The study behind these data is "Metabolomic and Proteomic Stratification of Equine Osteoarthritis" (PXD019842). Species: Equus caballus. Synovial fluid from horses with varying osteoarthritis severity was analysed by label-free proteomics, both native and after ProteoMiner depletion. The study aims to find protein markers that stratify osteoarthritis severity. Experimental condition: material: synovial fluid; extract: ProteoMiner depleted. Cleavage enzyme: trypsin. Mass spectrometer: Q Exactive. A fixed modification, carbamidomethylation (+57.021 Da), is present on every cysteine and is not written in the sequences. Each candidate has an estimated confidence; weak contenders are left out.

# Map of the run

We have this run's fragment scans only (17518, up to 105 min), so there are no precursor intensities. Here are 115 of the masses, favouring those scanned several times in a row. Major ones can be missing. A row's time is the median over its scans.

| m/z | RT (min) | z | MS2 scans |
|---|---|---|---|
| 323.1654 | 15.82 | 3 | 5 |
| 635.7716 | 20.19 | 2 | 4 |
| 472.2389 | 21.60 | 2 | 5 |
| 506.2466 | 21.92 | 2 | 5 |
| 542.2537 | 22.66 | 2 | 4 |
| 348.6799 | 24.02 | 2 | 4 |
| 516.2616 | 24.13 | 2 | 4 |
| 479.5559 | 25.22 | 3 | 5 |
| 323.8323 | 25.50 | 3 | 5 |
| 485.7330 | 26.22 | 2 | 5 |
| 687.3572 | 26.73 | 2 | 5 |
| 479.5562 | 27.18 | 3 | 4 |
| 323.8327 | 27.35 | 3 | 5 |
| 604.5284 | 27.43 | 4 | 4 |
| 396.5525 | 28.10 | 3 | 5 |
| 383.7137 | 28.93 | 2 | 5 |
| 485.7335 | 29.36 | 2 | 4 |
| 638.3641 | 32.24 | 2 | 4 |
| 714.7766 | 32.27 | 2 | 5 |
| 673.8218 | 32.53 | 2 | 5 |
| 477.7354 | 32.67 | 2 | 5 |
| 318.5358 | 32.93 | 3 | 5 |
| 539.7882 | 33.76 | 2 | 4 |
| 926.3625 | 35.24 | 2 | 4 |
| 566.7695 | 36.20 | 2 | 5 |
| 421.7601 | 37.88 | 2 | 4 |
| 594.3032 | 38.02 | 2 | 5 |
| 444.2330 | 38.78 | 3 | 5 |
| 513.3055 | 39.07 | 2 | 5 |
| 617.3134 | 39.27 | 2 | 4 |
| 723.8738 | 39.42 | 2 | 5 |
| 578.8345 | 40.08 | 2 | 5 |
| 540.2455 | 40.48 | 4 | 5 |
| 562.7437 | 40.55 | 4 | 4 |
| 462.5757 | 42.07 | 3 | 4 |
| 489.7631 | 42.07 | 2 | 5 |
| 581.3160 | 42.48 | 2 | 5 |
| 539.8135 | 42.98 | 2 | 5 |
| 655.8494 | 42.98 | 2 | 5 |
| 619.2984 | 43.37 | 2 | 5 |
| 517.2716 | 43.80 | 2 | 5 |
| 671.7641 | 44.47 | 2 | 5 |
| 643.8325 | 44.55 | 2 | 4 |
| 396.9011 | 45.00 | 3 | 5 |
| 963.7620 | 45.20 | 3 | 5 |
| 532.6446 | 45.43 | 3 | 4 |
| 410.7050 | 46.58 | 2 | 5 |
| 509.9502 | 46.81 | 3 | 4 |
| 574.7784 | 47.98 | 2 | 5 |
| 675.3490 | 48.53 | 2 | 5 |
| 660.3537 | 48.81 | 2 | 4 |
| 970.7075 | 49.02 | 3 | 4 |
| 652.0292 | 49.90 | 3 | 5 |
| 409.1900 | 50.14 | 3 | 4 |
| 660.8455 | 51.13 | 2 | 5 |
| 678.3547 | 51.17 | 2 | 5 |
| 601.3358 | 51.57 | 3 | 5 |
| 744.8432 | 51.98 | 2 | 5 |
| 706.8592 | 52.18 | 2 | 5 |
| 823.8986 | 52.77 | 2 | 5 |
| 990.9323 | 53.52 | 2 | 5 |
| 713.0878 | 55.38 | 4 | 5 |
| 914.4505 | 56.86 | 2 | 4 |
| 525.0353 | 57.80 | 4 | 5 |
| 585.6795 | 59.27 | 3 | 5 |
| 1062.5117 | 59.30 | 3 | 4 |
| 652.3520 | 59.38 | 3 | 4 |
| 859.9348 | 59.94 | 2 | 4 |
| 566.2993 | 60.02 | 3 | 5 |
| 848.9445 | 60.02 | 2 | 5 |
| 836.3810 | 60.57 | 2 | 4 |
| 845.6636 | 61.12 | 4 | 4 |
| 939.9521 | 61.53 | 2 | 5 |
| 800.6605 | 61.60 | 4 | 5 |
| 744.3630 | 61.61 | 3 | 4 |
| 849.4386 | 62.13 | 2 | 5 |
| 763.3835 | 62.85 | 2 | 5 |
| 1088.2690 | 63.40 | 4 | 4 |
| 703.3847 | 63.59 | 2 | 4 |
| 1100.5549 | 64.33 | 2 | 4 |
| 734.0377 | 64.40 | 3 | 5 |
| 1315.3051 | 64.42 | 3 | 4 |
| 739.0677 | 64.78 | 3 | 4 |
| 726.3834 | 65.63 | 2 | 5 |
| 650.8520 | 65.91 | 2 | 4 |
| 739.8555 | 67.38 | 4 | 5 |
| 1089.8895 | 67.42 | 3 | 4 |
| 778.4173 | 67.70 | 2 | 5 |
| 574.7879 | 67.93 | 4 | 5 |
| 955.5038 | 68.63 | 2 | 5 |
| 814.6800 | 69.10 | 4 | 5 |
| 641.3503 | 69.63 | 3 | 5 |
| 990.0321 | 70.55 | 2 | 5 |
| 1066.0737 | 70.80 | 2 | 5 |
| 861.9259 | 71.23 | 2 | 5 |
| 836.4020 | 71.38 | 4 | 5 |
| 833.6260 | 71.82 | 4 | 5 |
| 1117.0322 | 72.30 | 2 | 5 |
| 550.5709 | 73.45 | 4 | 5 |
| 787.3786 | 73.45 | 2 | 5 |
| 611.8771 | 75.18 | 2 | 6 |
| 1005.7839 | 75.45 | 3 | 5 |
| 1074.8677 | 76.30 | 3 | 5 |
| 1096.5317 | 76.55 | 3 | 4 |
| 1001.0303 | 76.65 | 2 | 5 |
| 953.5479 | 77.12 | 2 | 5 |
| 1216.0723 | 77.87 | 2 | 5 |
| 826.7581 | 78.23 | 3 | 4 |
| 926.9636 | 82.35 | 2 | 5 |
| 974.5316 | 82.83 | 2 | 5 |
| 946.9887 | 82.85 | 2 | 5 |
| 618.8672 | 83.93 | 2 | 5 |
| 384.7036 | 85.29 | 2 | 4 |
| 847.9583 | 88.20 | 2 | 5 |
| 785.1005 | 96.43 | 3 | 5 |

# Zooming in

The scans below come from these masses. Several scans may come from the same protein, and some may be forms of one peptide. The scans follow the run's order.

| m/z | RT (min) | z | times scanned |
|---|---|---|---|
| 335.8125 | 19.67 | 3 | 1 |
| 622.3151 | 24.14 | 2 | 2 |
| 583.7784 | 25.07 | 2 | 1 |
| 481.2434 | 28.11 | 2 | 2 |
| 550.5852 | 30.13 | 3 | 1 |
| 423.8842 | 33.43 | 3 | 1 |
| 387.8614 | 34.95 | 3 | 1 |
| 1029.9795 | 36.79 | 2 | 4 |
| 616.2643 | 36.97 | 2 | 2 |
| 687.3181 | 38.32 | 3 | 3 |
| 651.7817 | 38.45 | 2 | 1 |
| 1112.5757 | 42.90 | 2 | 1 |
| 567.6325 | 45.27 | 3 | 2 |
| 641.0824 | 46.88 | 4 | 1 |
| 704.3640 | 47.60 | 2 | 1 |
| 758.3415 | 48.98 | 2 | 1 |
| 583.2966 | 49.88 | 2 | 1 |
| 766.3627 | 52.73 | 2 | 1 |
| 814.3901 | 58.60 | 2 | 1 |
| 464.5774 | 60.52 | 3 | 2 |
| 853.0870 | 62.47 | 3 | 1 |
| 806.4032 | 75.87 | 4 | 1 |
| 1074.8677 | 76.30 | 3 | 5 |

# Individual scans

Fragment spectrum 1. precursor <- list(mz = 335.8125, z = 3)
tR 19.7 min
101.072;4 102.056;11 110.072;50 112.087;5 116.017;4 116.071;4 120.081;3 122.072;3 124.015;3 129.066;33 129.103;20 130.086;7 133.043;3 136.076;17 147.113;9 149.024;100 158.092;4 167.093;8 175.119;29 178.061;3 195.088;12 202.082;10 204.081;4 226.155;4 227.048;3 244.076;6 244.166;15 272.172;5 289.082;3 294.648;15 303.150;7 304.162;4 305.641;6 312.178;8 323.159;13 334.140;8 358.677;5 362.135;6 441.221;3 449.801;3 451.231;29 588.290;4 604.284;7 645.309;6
Identified fragments:
Imm-H 110.072
y(3) 451.231
y(1) 175.119
y(4)(2+) 294.648
y(5)(2+) 323.159
a(1) 102.056
y(5) 645.309
y(6)(2+) 358.677
Imm-R-NH3 112.087
y(2) 304.162
y(1)-NH3 158.092
y(4) 588.290
Imm-C(cam) 133.043
Imm-F 120.081
Best candidate: ECAGHFER - 0.99

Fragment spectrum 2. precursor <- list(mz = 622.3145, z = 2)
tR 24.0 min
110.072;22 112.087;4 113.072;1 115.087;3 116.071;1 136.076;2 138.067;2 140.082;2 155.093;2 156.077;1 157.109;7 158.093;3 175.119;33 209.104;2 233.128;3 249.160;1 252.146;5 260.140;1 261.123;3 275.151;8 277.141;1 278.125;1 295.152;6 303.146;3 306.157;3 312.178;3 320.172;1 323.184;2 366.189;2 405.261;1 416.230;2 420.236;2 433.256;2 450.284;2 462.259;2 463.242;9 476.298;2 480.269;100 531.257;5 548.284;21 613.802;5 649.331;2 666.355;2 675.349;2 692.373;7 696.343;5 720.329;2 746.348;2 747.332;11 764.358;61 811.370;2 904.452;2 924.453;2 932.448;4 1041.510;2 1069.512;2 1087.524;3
Identified fragments:
y(4) 480.269
b(6) 764.358
y(1) 175.119
Imm-H 110.072
b(4) 548.284
b(6)-NH3 747.332
y(4)-NH3 463.242
y(1)-H2O 157.109
y(2)-NH3 295.152
b(4)-NH3 531.257
y(6) 696.343
precursor-NH3(2+) 613.802
Imm-R-NH3 112.087
b(8) 932.448
b(2)-NH3 303.146
y(9) 1087.524
y(1)-NH3 158.093
PAH internal 306.157
y(2) 312.178
b(9) 1069.512
b(6)-H2O 746.348
a(8) 904.452
b(3) 433.256
a(9) 1041.510
y(4)-H2O 462.259
y(7) 811.370
y(8) 924.453
Imm-Y 136.076
AH internal 209.104
y(3)-NH3 366.189
b(5) 649.331
b(3)-NH3 416.230
b(2) 320.172
a(3) 405.261
Best candidate: RYIDTDPAHR - 0.99

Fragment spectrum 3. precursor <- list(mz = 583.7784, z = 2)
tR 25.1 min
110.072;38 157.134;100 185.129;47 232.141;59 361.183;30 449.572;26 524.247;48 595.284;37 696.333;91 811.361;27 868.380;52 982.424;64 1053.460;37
Identified fragments:
a(2) 157.134
y(6) 696.333
y(9) 982.424
y(2) 232.141
y(8) 868.380
y(4) 524.247
b(2) 185.129
y(10) 1053.460
y(5) 595.284
y(3) 361.183
y(7) 811.361
Best candidate: LANGDTAYEGR - 0.99

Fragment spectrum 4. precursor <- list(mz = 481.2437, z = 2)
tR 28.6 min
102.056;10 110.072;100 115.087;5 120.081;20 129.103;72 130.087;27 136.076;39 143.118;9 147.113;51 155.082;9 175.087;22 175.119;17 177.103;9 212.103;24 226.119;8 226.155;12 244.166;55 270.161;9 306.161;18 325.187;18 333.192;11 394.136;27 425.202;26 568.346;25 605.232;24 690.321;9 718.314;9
Identified fragments:
Imm-H 110.072
y(1)-H2O 129.103
y(2) 244.166
y(1) 147.113
y(1)-NH3 130.087
b(3) 394.136
y(5) 568.346
PN internal 212.103
b(5) 605.232
PNL internal 325.187
y(2)-H2O 226.155
a(6) 690.321
b(6) 718.314
Best candidate: (+26)-DDHPNLPK - 0.80

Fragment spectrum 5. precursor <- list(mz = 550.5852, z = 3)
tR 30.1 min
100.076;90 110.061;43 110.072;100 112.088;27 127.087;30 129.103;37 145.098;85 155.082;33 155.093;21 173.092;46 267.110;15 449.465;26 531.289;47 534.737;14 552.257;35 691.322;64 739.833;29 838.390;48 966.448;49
Identified fragments:
Imm-H 110.072
a(2) 145.098
y(6) 691.322
y(8) 966.448
y(7) 838.390
y(5) 531.289
b(2) 173.092
y(9)(2+) 552.257
b(2)-H2O 155.082
Imm-R-NH3 112.088
EH internal 267.110
Best candidate: ATSGTEHQFCGGRLE - 0.90

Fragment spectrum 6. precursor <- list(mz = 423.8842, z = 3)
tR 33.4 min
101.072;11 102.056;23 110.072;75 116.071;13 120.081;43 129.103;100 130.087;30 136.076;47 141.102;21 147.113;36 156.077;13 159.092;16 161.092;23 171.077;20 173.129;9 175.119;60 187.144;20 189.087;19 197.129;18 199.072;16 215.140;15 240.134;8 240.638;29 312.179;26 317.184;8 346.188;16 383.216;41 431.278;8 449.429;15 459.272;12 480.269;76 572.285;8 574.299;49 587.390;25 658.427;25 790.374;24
Against scan 2, the neutral mass is about 26.02 Da heavier. Recurring here: that scan's y(1), y(2) and y(4). Moved by the same mass: that scan's b(2) to 346.188, b(3) to 459.272, b(4) to 574.299, b(6) to 790.374.
Identified fragments:
y(4) 480.269
Imm-H 110.072
y(1) 175.119
b(4) 574.299
Imm-Y 136.076
y(3) 383.216
y(4)(2+) 240.638
y(2) 312.179
b(6) 790.374
b(2) 346.188
b(3) 459.272
a(3) 431.278
Best candidate: (+26)-RYIDTDPAHR - 0.80

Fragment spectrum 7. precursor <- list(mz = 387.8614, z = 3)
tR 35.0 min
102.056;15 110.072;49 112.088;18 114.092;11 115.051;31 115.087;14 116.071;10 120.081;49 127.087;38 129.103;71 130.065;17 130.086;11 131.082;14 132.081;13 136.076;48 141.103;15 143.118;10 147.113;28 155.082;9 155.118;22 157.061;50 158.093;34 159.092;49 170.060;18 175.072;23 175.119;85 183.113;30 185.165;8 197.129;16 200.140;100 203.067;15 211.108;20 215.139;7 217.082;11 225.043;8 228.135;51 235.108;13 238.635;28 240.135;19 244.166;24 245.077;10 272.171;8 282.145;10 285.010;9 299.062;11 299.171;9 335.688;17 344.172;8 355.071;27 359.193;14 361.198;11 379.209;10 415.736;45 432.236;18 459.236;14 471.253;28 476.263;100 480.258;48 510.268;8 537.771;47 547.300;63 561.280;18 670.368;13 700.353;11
Identified fragments:
y(1) 175.119
Imm-W 159.092
y(7)(2+) 480.258
y(8)(2+) 537.771
y(6)(2+) 415.736
y(1)-NH3 158.093
y(7)-H2O(2+) 471.253
a(2) 175.072
y(4) 561.280
Imm-R-NH3 112.088
y(3) 432.236
b(2) 203.067
Imm-E 102.056
y(5)(2+) 359.193
y(2) 361.198
y(5)-NH3 700.353
y(2)-NH3 344.172
Best candidate: SDELREAWR - 0.99

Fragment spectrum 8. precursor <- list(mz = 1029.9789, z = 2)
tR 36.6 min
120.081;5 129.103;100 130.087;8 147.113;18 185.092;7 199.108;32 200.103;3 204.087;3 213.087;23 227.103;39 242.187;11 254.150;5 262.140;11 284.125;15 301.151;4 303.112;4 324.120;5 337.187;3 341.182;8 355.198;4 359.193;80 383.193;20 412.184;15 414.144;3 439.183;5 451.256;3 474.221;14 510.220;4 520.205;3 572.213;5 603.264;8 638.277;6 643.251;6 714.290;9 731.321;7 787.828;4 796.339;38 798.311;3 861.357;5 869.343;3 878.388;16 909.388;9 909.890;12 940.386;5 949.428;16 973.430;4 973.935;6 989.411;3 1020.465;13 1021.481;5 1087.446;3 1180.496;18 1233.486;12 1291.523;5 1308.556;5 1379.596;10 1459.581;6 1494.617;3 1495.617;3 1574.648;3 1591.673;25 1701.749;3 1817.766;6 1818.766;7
Identified fragments:
y(1)-H2O 129.103
y(3) 359.193
PE internal 227.103
y(14)(2+) 796.339
PE-CO internal 199.108
y(14) 1591.673
PD internal 213.087
y(10) 1180.496
y(1) 147.113
y(8) 949.428
y(7) 878.388
PDAQ internal 412.184
PDA internal 284.125
y(4) 474.221
y(9) 1020.465
y(16)(2+) iso1 909.890
y(2) 262.140
b(2) 242.187
y(12) 1379.596
y(6)-NH3 714.290
y(16)(2+) 909.388
y(1)-NH3 130.087
y(3)-H2O 341.182
y(5) 603.264
PD-CO internal 185.092
y(16) iso1 1818.766
y(6) 731.321
PDAQCA internal 643.251
y(17)(2+) iso1 973.935
PEPDAQ internal 638.277
y(16) 1817.766
y(11) 1308.556
PEPD internal 439.183
Imm-F 120.081
y(11)-NH3 1291.523
PDAQC internal 572.213
y(7)-NH3 861.357
CAA internal 303.112
y(17)(2+) 973.430
PEPDA internal 510.220
KPE internal 355.198
y(14)-NH3(2+) 787.828
b(4)-NH3 451.256
y(14)-NH3 1574.648
KPE-H2O internal 337.187
y(13) iso1 1495.617
AQ internal 200.103
y(13) 1494.617
FQED internal 520.205
Best candidate: LKPEPDAQCAAFQEDPDK - 0.99

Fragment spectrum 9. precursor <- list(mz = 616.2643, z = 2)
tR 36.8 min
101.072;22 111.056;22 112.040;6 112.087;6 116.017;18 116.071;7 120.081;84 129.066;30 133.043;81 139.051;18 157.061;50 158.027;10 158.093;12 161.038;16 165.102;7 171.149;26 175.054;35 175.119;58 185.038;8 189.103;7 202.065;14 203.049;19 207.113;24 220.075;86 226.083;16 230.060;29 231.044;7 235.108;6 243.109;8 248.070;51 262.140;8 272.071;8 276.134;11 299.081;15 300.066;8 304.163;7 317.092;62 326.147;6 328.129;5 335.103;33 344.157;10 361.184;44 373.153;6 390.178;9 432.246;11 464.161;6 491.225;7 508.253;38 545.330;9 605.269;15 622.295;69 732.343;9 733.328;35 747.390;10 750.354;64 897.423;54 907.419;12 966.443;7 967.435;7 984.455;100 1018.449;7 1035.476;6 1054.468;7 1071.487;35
Identified fragments:
y(8) 984.455
a(2) 220.075
Imm-F 120.081
a(1) 133.043
y(5) 622.295
y(6) 750.354
b(3)-H2O 317.092
y(1) 175.119
y(7) 897.423
b(2) 248.070
y(3) 361.184
y(4) 508.253
y(9) 1071.487
y(6)-NH3 733.328
b(3) 335.103
b(2)-H2O 230.060
SF-CO internal 207.113
Imm-Q 101.072
y(5)-NH3 605.269
y(1)-NH3 158.093
FQ internal 276.134
y(3)-NH3 344.157
y(6)-H2O 732.343
FQN internal 390.178
QN internal 243.109
y(4)-NH3 491.225
y(8)-NH3 967.435
y(2) 304.163
y(8)-H2O 966.443
y(9)-NH3 1054.468
SF internal 235.108
b(4)-H2O 464.161
Imm-R-NH3 112.087
Best candidate: CSSFQNFGER - 0.99

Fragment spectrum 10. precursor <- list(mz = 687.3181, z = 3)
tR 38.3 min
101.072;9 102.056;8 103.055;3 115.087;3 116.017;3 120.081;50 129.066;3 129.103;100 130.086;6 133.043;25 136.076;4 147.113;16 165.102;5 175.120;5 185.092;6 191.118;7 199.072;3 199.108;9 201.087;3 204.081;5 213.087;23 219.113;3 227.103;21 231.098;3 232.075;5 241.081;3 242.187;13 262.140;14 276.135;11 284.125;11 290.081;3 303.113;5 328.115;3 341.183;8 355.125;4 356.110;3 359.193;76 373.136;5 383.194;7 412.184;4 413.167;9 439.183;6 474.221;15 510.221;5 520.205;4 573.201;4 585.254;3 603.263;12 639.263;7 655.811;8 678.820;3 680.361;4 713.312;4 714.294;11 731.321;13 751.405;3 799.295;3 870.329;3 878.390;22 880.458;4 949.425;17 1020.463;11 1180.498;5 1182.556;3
Against scan 8, this peptide measures about 0.99 Da heavier. The peaks in common include scan 8's y(3), y(4), y(5), y(6), y(7), y(8), y(9) and y(10).
Identified fragments:
y(1)-H2O 129.103
y(3) 359.193
Imm-F 120.081
Imm-C(cam) 133.043
PD internal 213.087
y(7) 878.390
PE internal 227.103
y(8) 949.425
y(1) 147.113
y(4) 474.221
y(2) 262.140
b(2) 242.187
y(6) 731.321
y(5) 603.263
y(6)-NH3 714.294
FQ internal 276.135
y(9) 1020.463
PDA internal 284.125
EPDA internal 413.167
PE-CO internal 199.108
Imm-Q 101.072
y(3)-H2O 341.183
Imm-E 102.056
PEPDAQ(deam) internal 639.263
AF-CO internal 191.118
PD-CO internal 185.092
PEPD internal 439.183
y(1)-NH3 130.086
CAA internal 303.113
PEPDA internal 510.221
y(10) 1180.498
CA internal 232.075
QED internal 373.136
CA-CO internal 204.081
FQED internal 520.205
b(6) 680.361
y(6)-H2O 713.312
QED-H2O internal 355.125
PDAQ(deam)C internal 573.201
b(11) 1182.556
b(7) 751.405
AF internal 219.113
y(5)-H2O 585.254
Q(deam)C internal 290.081
AQ(deam) internal 201.087
DPD internal 328.115
Best candidate: LKPEPDAQ(deam)CAAFQEDPDK - 0.95

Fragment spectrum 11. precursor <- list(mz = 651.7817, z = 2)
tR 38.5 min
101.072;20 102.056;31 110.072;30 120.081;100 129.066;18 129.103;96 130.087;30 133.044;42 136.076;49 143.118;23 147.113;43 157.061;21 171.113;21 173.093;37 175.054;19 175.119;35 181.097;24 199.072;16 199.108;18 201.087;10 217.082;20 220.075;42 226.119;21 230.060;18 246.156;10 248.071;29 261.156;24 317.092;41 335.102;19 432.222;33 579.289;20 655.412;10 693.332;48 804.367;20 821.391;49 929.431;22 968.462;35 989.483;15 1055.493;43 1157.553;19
Relative to scan 9, the neutral mass is about 71.03 Da heavier. Recurring here: scan 9's b(2) and b(3). Shifted by that mass: that scan's y(1) to 246.156 (y(2) here), y(3) to 432.222 (y(4) here), y(4) to 579.289 (y(5) here), y(5) to 693.332 (y(6) here), y(6) to 821.391 (y(7) here).
Identified fragments:
Imm-F 120.081
y(7) 821.391
y(6) 693.332
y(9) 1055.493
a(2) 220.075
a(1) 133.044
b(3)-H2O 317.092
y(8) 968.462
y(4) 432.222
Imm-E 102.056
b(2) 248.071
Imm-Q 101.072
y(7)-NH3 804.367
y(5) 579.289
b(3) 335.102
b(2)-H2O 230.060
y(2) 246.156
Best candidate: CSSFQNFGERA - 0.99

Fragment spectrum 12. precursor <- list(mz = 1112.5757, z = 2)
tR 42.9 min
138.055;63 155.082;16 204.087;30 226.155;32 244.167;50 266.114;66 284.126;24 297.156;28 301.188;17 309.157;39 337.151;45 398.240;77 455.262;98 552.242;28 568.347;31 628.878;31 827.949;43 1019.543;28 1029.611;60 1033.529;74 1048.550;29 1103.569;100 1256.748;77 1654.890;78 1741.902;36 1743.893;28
Identified fragments:
precursor-H2O(2+) 1103.569
y(5) 455.262
y(17) 1654.890
y(13) 1256.748
y(4) 398.240
b(3)-H2O 266.114
y(11) 1029.611
y(2) 244.167
b(4)-H2O 337.151
y(17)(2+) 827.949
GPGP internal 309.157
y(2)-H2O 226.155
y(13)(2+) 628.878
y(6) 568.347
y(21)(2+) 1019.543
PAQ internal 297.156
b(6)-H2O 552.242
b(3) 284.126
y(3) 301.188
GP internal 155.082
Best candidate: EGPAQSPGEDARPGPPLLGPGPK - 0.99

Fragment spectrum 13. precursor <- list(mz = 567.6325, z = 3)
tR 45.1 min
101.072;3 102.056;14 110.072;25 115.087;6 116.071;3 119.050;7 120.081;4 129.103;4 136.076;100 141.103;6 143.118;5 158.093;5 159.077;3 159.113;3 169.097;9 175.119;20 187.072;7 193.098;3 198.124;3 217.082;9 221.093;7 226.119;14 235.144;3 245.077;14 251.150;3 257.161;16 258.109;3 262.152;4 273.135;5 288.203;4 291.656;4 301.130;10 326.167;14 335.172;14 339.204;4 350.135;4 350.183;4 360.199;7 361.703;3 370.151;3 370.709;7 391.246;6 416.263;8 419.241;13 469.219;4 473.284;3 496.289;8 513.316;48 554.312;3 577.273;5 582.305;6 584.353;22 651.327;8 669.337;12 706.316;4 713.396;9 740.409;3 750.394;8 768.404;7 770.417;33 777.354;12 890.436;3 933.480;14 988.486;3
Identified fragments:
Imm-Y 136.076
y(4) 513.316
y(7) 770.417
Imm-H 110.072
y(5) 584.353
y(1) 175.119
y(4)(2+) 257.161
b(6)(2+) 335.172
y(8) 933.480
Imm-E 102.056
b(6)-H2O(2+) 326.167
PQ internal 226.119
b(4) 419.241
b(6) 669.337
HY internal 301.130
b(2) 169.097
y(6) 713.396
y(4)-NH3 496.289
b(7)-H2O 750.394
b(6)-H2O 651.327
y(3) 416.263
GE internal 187.072
YG internal 221.093
b(7) 768.404
b(5) 582.305
a(2) 141.103
a(4) 391.246
y(1)-NH3 158.093
HY-CO internal 273.135
b(5)(2+) 291.656
y(2) 288.203
YGE internal 350.135
PQI internal 339.204
Imm-Q 101.072
YG-CO internal 193.098
IH internal 251.150
b(9) 988.486
GE-CO internal 159.077
a(7) 740.409
PQ-CO internal 198.124
a(5) 554.312
GEA internal 258.109
Best candidate: PAIHYSVYGEAPQIR - 0.90

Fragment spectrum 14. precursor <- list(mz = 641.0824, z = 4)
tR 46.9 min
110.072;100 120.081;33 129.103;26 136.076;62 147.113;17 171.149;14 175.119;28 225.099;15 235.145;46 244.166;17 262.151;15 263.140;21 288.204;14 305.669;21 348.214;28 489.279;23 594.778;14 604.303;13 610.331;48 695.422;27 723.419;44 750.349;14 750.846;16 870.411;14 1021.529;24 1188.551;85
Identified fragments:
Imm-H 110.072
y(11) 1188.551
b(5) 610.331
b(6) 723.419
y(1) 175.119
a(6) 695.422
y(4) 489.279
b(5)(2+) 305.669
SH internal 225.099
y(2) 262.151
y(16)(2+) 870.411
y(11)(2+) 594.778
y(5) 604.303
Best candidate: VPREQIVVDLSHPGVSEDDQVSR - 0.90

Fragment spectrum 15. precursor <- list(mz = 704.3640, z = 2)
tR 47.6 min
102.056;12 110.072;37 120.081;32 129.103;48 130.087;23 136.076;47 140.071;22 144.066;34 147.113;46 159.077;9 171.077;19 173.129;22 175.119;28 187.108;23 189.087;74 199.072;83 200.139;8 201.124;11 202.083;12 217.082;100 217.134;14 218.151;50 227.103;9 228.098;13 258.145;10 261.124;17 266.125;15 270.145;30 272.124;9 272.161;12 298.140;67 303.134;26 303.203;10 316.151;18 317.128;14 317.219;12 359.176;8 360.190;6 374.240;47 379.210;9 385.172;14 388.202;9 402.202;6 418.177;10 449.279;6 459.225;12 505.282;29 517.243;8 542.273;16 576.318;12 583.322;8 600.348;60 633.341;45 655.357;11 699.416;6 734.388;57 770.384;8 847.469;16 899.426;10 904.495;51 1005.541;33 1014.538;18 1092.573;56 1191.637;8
Identified fragments:
b(2) 217.082
b(2)-H2O 199.072
a(2) 189.087
b(3)-H2O 298.140
y(8) 734.388
y(12) 1092.573
y(10) 904.495
y(2) 218.151
y(1)-H2O 129.103
y(4) 374.240
y(1) 147.113
y(7) 633.341
y(11) 1005.541
y(5) 505.282
y(1)-NH3 130.087
VS internal 187.108
b(3) 316.151
y(9) 847.469
b(4)-H2O 385.172
GAMG internal 317.128
y(6) 576.318
TGL internal 272.161
y(3) 317.219
y(2)-NH3 201.124
TG internal 159.077
y(13) 1191.637
y(2)-H2O 200.139
AMGV internal 359.176
Best candidate: DTVSTGLTGAMGVAK - 0.99
Likely co-fragmented peptide: HQLYIDETVNSNVPTNIR [z=3] - y(1) 175.119, b(2) 266.125, b(3) 379.210, b(4) 542.273, y(5) 600.348, b(5) 655.357, y(6) 699.416, b(6) 770.384, b(7) 899.426, y(9) 1014.538

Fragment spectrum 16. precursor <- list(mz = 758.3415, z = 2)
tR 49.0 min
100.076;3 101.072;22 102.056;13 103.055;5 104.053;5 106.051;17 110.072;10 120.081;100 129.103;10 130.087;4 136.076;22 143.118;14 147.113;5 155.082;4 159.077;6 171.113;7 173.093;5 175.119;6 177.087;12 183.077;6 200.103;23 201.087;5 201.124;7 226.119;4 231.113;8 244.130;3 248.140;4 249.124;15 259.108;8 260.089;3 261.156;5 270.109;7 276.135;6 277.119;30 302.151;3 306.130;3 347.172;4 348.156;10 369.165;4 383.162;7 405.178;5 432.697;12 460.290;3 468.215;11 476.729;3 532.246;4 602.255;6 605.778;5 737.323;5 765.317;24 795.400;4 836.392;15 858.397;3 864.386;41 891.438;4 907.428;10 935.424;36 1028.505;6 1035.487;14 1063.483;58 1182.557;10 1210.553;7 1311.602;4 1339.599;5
Identified fragments: no ion series assigned
Best candidate: no peptide assigned

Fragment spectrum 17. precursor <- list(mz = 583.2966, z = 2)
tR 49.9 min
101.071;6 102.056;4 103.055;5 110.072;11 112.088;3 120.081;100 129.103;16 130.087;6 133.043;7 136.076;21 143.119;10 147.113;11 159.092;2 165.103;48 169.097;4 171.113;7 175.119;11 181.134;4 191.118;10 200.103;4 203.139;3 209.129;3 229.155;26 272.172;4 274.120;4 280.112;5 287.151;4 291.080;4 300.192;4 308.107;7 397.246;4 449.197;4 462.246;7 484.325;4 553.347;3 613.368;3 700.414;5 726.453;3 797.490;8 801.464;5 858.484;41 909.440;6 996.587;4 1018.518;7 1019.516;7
Identified fragments:
Imm-F 120.081
y(8) 858.484
y(2) 229.155
b(2) 308.107
GTFR internal 462.246
Imm-C(cam) 133.043
y(9) iso1 1019.516
y(9) 1018.518
y(6) 700.414
y(7) 801.464
a(2) 280.112
y(3) 300.192
PA internal 169.097
y(4) 397.246
y(5) 553.347
Imm-R-NH3 112.088
Best candidate: FCGTFRPAPL - 0.99

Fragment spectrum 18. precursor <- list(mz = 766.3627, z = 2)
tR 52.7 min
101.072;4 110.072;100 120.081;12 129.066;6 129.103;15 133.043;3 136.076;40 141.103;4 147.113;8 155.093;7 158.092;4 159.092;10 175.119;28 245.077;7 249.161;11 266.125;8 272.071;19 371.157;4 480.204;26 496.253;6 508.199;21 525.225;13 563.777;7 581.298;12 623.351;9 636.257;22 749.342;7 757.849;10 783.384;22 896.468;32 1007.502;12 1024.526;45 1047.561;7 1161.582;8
Identified fragments:
Imm-H 110.072
y(8) 1024.526
y(7) 896.468
y(1) 175.119
a(4) 480.204
y(6) 783.384
b(5) 636.257
b(4) 508.199
b(2) 272.071
CVHQ internal 525.225
y(9)(2+) 581.298
Imm-F 120.081
y(8)-NH3 1007.502
precursor-NH3(2+) 757.849
y(5) 623.351
HQ internal 266.125
y(9) 1161.582
b(6) 749.342
y(1)-NH3 158.092
Imm-Q 101.072
Imm-C(cam) 133.043
Best candidate: (pyro)-QCVHQLCFTSLR - 0.99

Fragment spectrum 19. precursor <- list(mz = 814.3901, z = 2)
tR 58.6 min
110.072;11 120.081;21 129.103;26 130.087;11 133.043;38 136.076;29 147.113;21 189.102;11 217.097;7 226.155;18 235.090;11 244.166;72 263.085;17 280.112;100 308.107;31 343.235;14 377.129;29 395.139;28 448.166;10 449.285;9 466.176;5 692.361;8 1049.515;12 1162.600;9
Identified fragments:
a(2) 280.112
y(2) 244.166
a(1) 133.043
b(2) 308.107
b(3)-H2O 377.129
Imm-Y 136.076
b(3) 395.139
y(1)-H2O 129.103
Imm-F 120.081
y(1) 147.113
y(2)-H2O 226.155
y(3) 343.235
y(9) 1049.515
y(1)-NH3 130.087
b(4)-H2O 448.166
y(10) 1162.600
y(6) 692.361
b(4) 466.176
Best candidate: CFSALELDEGYVPK - 0.99

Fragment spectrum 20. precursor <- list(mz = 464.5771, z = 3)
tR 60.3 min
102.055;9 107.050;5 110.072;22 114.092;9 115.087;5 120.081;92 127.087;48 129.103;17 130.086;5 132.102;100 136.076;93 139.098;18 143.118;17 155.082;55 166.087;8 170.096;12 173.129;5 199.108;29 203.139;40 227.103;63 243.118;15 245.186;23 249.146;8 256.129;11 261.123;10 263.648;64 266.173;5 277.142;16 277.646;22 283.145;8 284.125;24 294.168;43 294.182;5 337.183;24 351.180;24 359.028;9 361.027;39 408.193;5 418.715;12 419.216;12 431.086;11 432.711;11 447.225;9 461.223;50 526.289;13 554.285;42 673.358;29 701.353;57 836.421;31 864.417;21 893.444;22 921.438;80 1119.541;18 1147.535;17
Identified fragments:
y(1) 132.102
Imm-Y 136.076
Imm-F 120.081
b(7) 921.438
PE internal 227.103
b(5) 701.353
GP internal 155.082
b(7)(2+) 461.223
GP-CO internal 127.087
b(2) 294.168
b(4) 554.285
a(6) 836.421
y(6)-H2O 673.358
PE-CO internal 199.108
GPE internal 284.125
b(5)(2+) 351.180
y(2) 245.186
Imm-H 110.072
b(4)(2+) 277.646
a(7) 893.444
b(6) 864.417
a(9) 1119.541
b(9) 1147.535
b(2)-NH3 277.142
a(4) 526.289
b(6)(2+) 432.711
PY internal 261.123
y(1)-H2O 114.092
Imm-E 102.055
PYF internal 408.193
a(2) 266.173
Best candidate: RHPYFYGPELL - 0.99

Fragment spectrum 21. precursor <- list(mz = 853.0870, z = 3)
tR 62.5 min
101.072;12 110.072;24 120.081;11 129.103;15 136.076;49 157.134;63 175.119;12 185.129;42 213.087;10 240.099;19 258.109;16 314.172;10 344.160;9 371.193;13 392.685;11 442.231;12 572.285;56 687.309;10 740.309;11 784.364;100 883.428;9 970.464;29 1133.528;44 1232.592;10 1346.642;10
Identified fragments:
y(6) 784.364
a(2) 157.134
y(4) 572.285
Imm-Y 136.076
y(9) 1133.528
b(2) 185.129
y(8) 970.464
Imm-H 110.072
EQ-H2O internal 240.099
EQ internal 258.109
LEQ internal 371.193
Imm-Q 101.072
y(1) 175.119
b(4) 442.231
y(6)(2+) 392.685
Imm-F 120.081
y(11) 1346.642
b(3) 314.172
y(5) 687.309
PD internal 213.087
y(10) 1232.592
y(5)(2+) 344.160
y(7) 883.428
Best candidate: ALEQLYLEHNNVYSVPDSYFR - 0.99

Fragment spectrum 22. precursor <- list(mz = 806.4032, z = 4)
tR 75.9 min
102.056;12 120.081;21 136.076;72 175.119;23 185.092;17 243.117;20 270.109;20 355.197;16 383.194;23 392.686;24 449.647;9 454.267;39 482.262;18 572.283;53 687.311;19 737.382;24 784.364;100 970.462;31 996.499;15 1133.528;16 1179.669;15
Compared with scan 21, the neutral mass is about 665.34 Da heavier. Recurring here: scan 21's y(1), y(4), y(5), y(6), y(6)(2+), y(8) and y(9).
Identified fragments:
y(6) 784.364
Imm-Y 136.076
y(4) 572.283
a(5) 454.267
y(8) 970.462
y(6)(2+) 392.686
b(8) 737.382
PDGL internal 383.194
y(1) 175.119
Imm-F 120.081
PDG internal 270.109
y(5) 687.311
b(5) 482.262
PS internal 185.092
y(9) 1133.528
GLPS internal 355.197
Imm-E 102.056
Best candidate: VPDGLPSALEQLYLEHNNVYSVPDSYFR - 0.90

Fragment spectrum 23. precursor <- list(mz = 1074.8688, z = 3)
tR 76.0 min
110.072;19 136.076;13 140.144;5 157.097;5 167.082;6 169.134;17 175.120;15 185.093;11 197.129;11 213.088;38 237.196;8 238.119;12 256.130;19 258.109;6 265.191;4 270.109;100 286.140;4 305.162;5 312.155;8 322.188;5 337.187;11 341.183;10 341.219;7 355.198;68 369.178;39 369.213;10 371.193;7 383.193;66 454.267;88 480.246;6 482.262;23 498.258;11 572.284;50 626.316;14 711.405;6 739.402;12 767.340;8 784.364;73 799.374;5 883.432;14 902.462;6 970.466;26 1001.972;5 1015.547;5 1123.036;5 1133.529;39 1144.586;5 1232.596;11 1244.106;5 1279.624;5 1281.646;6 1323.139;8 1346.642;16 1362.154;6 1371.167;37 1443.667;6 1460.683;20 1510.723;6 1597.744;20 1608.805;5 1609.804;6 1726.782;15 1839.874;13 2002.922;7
The same neutral mass as scan 22, at another charge and at about the same time. Recurring here: that scan's b(5), y(1), y(4), y(6), y(8) and y(9).
Identified fragments:
PDG internal 270.109
a(5) 454.267
y(6) 784.364
GLPS internal 355.198
PDGL internal 383.193
y(4) 572.284
b(4) 369.178
y(9) 1133.529
PD internal 213.088
y(23)(2+) 1371.167
y(8) 970.466
b(5) 482.262
y(12) 1460.683
y(13) 1597.744
PSA internal 256.130
Imm-H 110.072
a(2) 169.134
y(11) 1346.642
y(1) 175.120
y(14) 1726.782
PSALEQ internal 626.316
y(7) 883.432
y(15) 1839.874
Imm-Y 136.076
PSA-H2O internal 238.119
PSALE internal 498.258
b(2) 197.129
y(10) 1232.596
PS internal 185.093
a(4) 341.183
LPSA internal 369.213
y(6)-NH3 767.340
b(3) 312.155
y(16) 2002.922
LEQ internal 371.193
EQ internal 258.109
PDGLP internal 480.246
y(23)-H2O(2+) 1362.154
y(12)-NH3 1443.667
PS-H2O internal 167.082
PS-CO internal 157.097
y(16)(2+) 1001.972
y(2)-NH3 305.162
y(2) 322.188
y(13)(2+) 799.374
DGL internal 286.140
Best candidate: VPDGLPSALEQLYLEHNNVYSVPDSYFR - 0.99

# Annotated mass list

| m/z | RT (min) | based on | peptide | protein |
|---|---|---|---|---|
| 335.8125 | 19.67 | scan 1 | ECAGHFER | QSOX1 |
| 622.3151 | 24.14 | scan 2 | RYIDTDPAHR | GSN |
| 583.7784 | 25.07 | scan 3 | LANGDTAYEGR | LGALS3BP |
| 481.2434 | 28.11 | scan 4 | (+26)-DDHPNLPK (uncertain) | ALB, if the peptide is right |
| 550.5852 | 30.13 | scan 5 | ATSGTEHQFCGGRLE | PCOLCE |
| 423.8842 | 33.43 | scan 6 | (+26)-RYIDTDPAHR (uncertain) | GSN, if the peptide is right |
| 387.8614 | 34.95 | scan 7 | SDELREAWR | G6PD |
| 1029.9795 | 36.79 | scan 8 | LKPEPDAQCAAFQEDPDK | ALB |
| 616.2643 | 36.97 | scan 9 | CSSFQNFGER | ALB |
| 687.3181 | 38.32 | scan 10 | LKPEPDAQ(deam)CAAFQEDPDK | ALB |
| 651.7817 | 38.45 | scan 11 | CSSFQNFGERA | ALB |
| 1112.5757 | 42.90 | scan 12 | EGPAQSPGEDARPGPPLLGPGPK | PCOLCE |
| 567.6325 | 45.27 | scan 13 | PAIHYSVYGEAPQIR | SMB domain-containing protein (F6VTD3) |
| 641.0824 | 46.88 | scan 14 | VPREQIVVDLSHPGVSEDDQVSR | UGDH |
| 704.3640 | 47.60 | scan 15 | DTVSTGLTGAMGVAK | PLIN4 |
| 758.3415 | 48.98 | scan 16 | not assigned | - |
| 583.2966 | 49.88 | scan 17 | FCGTFRPAPL | PCOLCE |
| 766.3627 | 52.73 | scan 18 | (pyro)-QCVHQLCFTSLR | MFAP5 |
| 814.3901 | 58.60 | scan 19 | CFSALELDEGYVPK | ALB |
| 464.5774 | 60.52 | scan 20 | RHPYFYGPELL | ALB |
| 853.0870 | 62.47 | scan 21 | ALEQLYLEHNNVYSVPDSYFR | FMOD |
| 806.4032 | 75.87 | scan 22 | VPDGLPSALEQLYLEHNNVYSVPDSYFR | FMOD |
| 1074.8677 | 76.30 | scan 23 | VPDGLPSALEQLYLEHNNVYSVPDSYFR | FMOD |

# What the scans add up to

- Scans 5, 12 and 17: 3 peptides of Procollagen C-endopeptidase enhancer (PCOLCE, F6WZ69). These scans cover residues 147-156, 186-200 and 316-338 of its 495 residues.
- Scans 8, 9, 10, 11, 19 and 20: 5 peptides of Albumin (ALB, P35747). These scans cover residues 139-156, 168-178, 223-233 and 510-523 of its 607 residues. Scan 4 may belong here too.
- Scans 21, 22 and 23: 2 peptides of Fibromodulin (FMOD, A2Q126). These scans cover residues 238-265 of its 376 residues.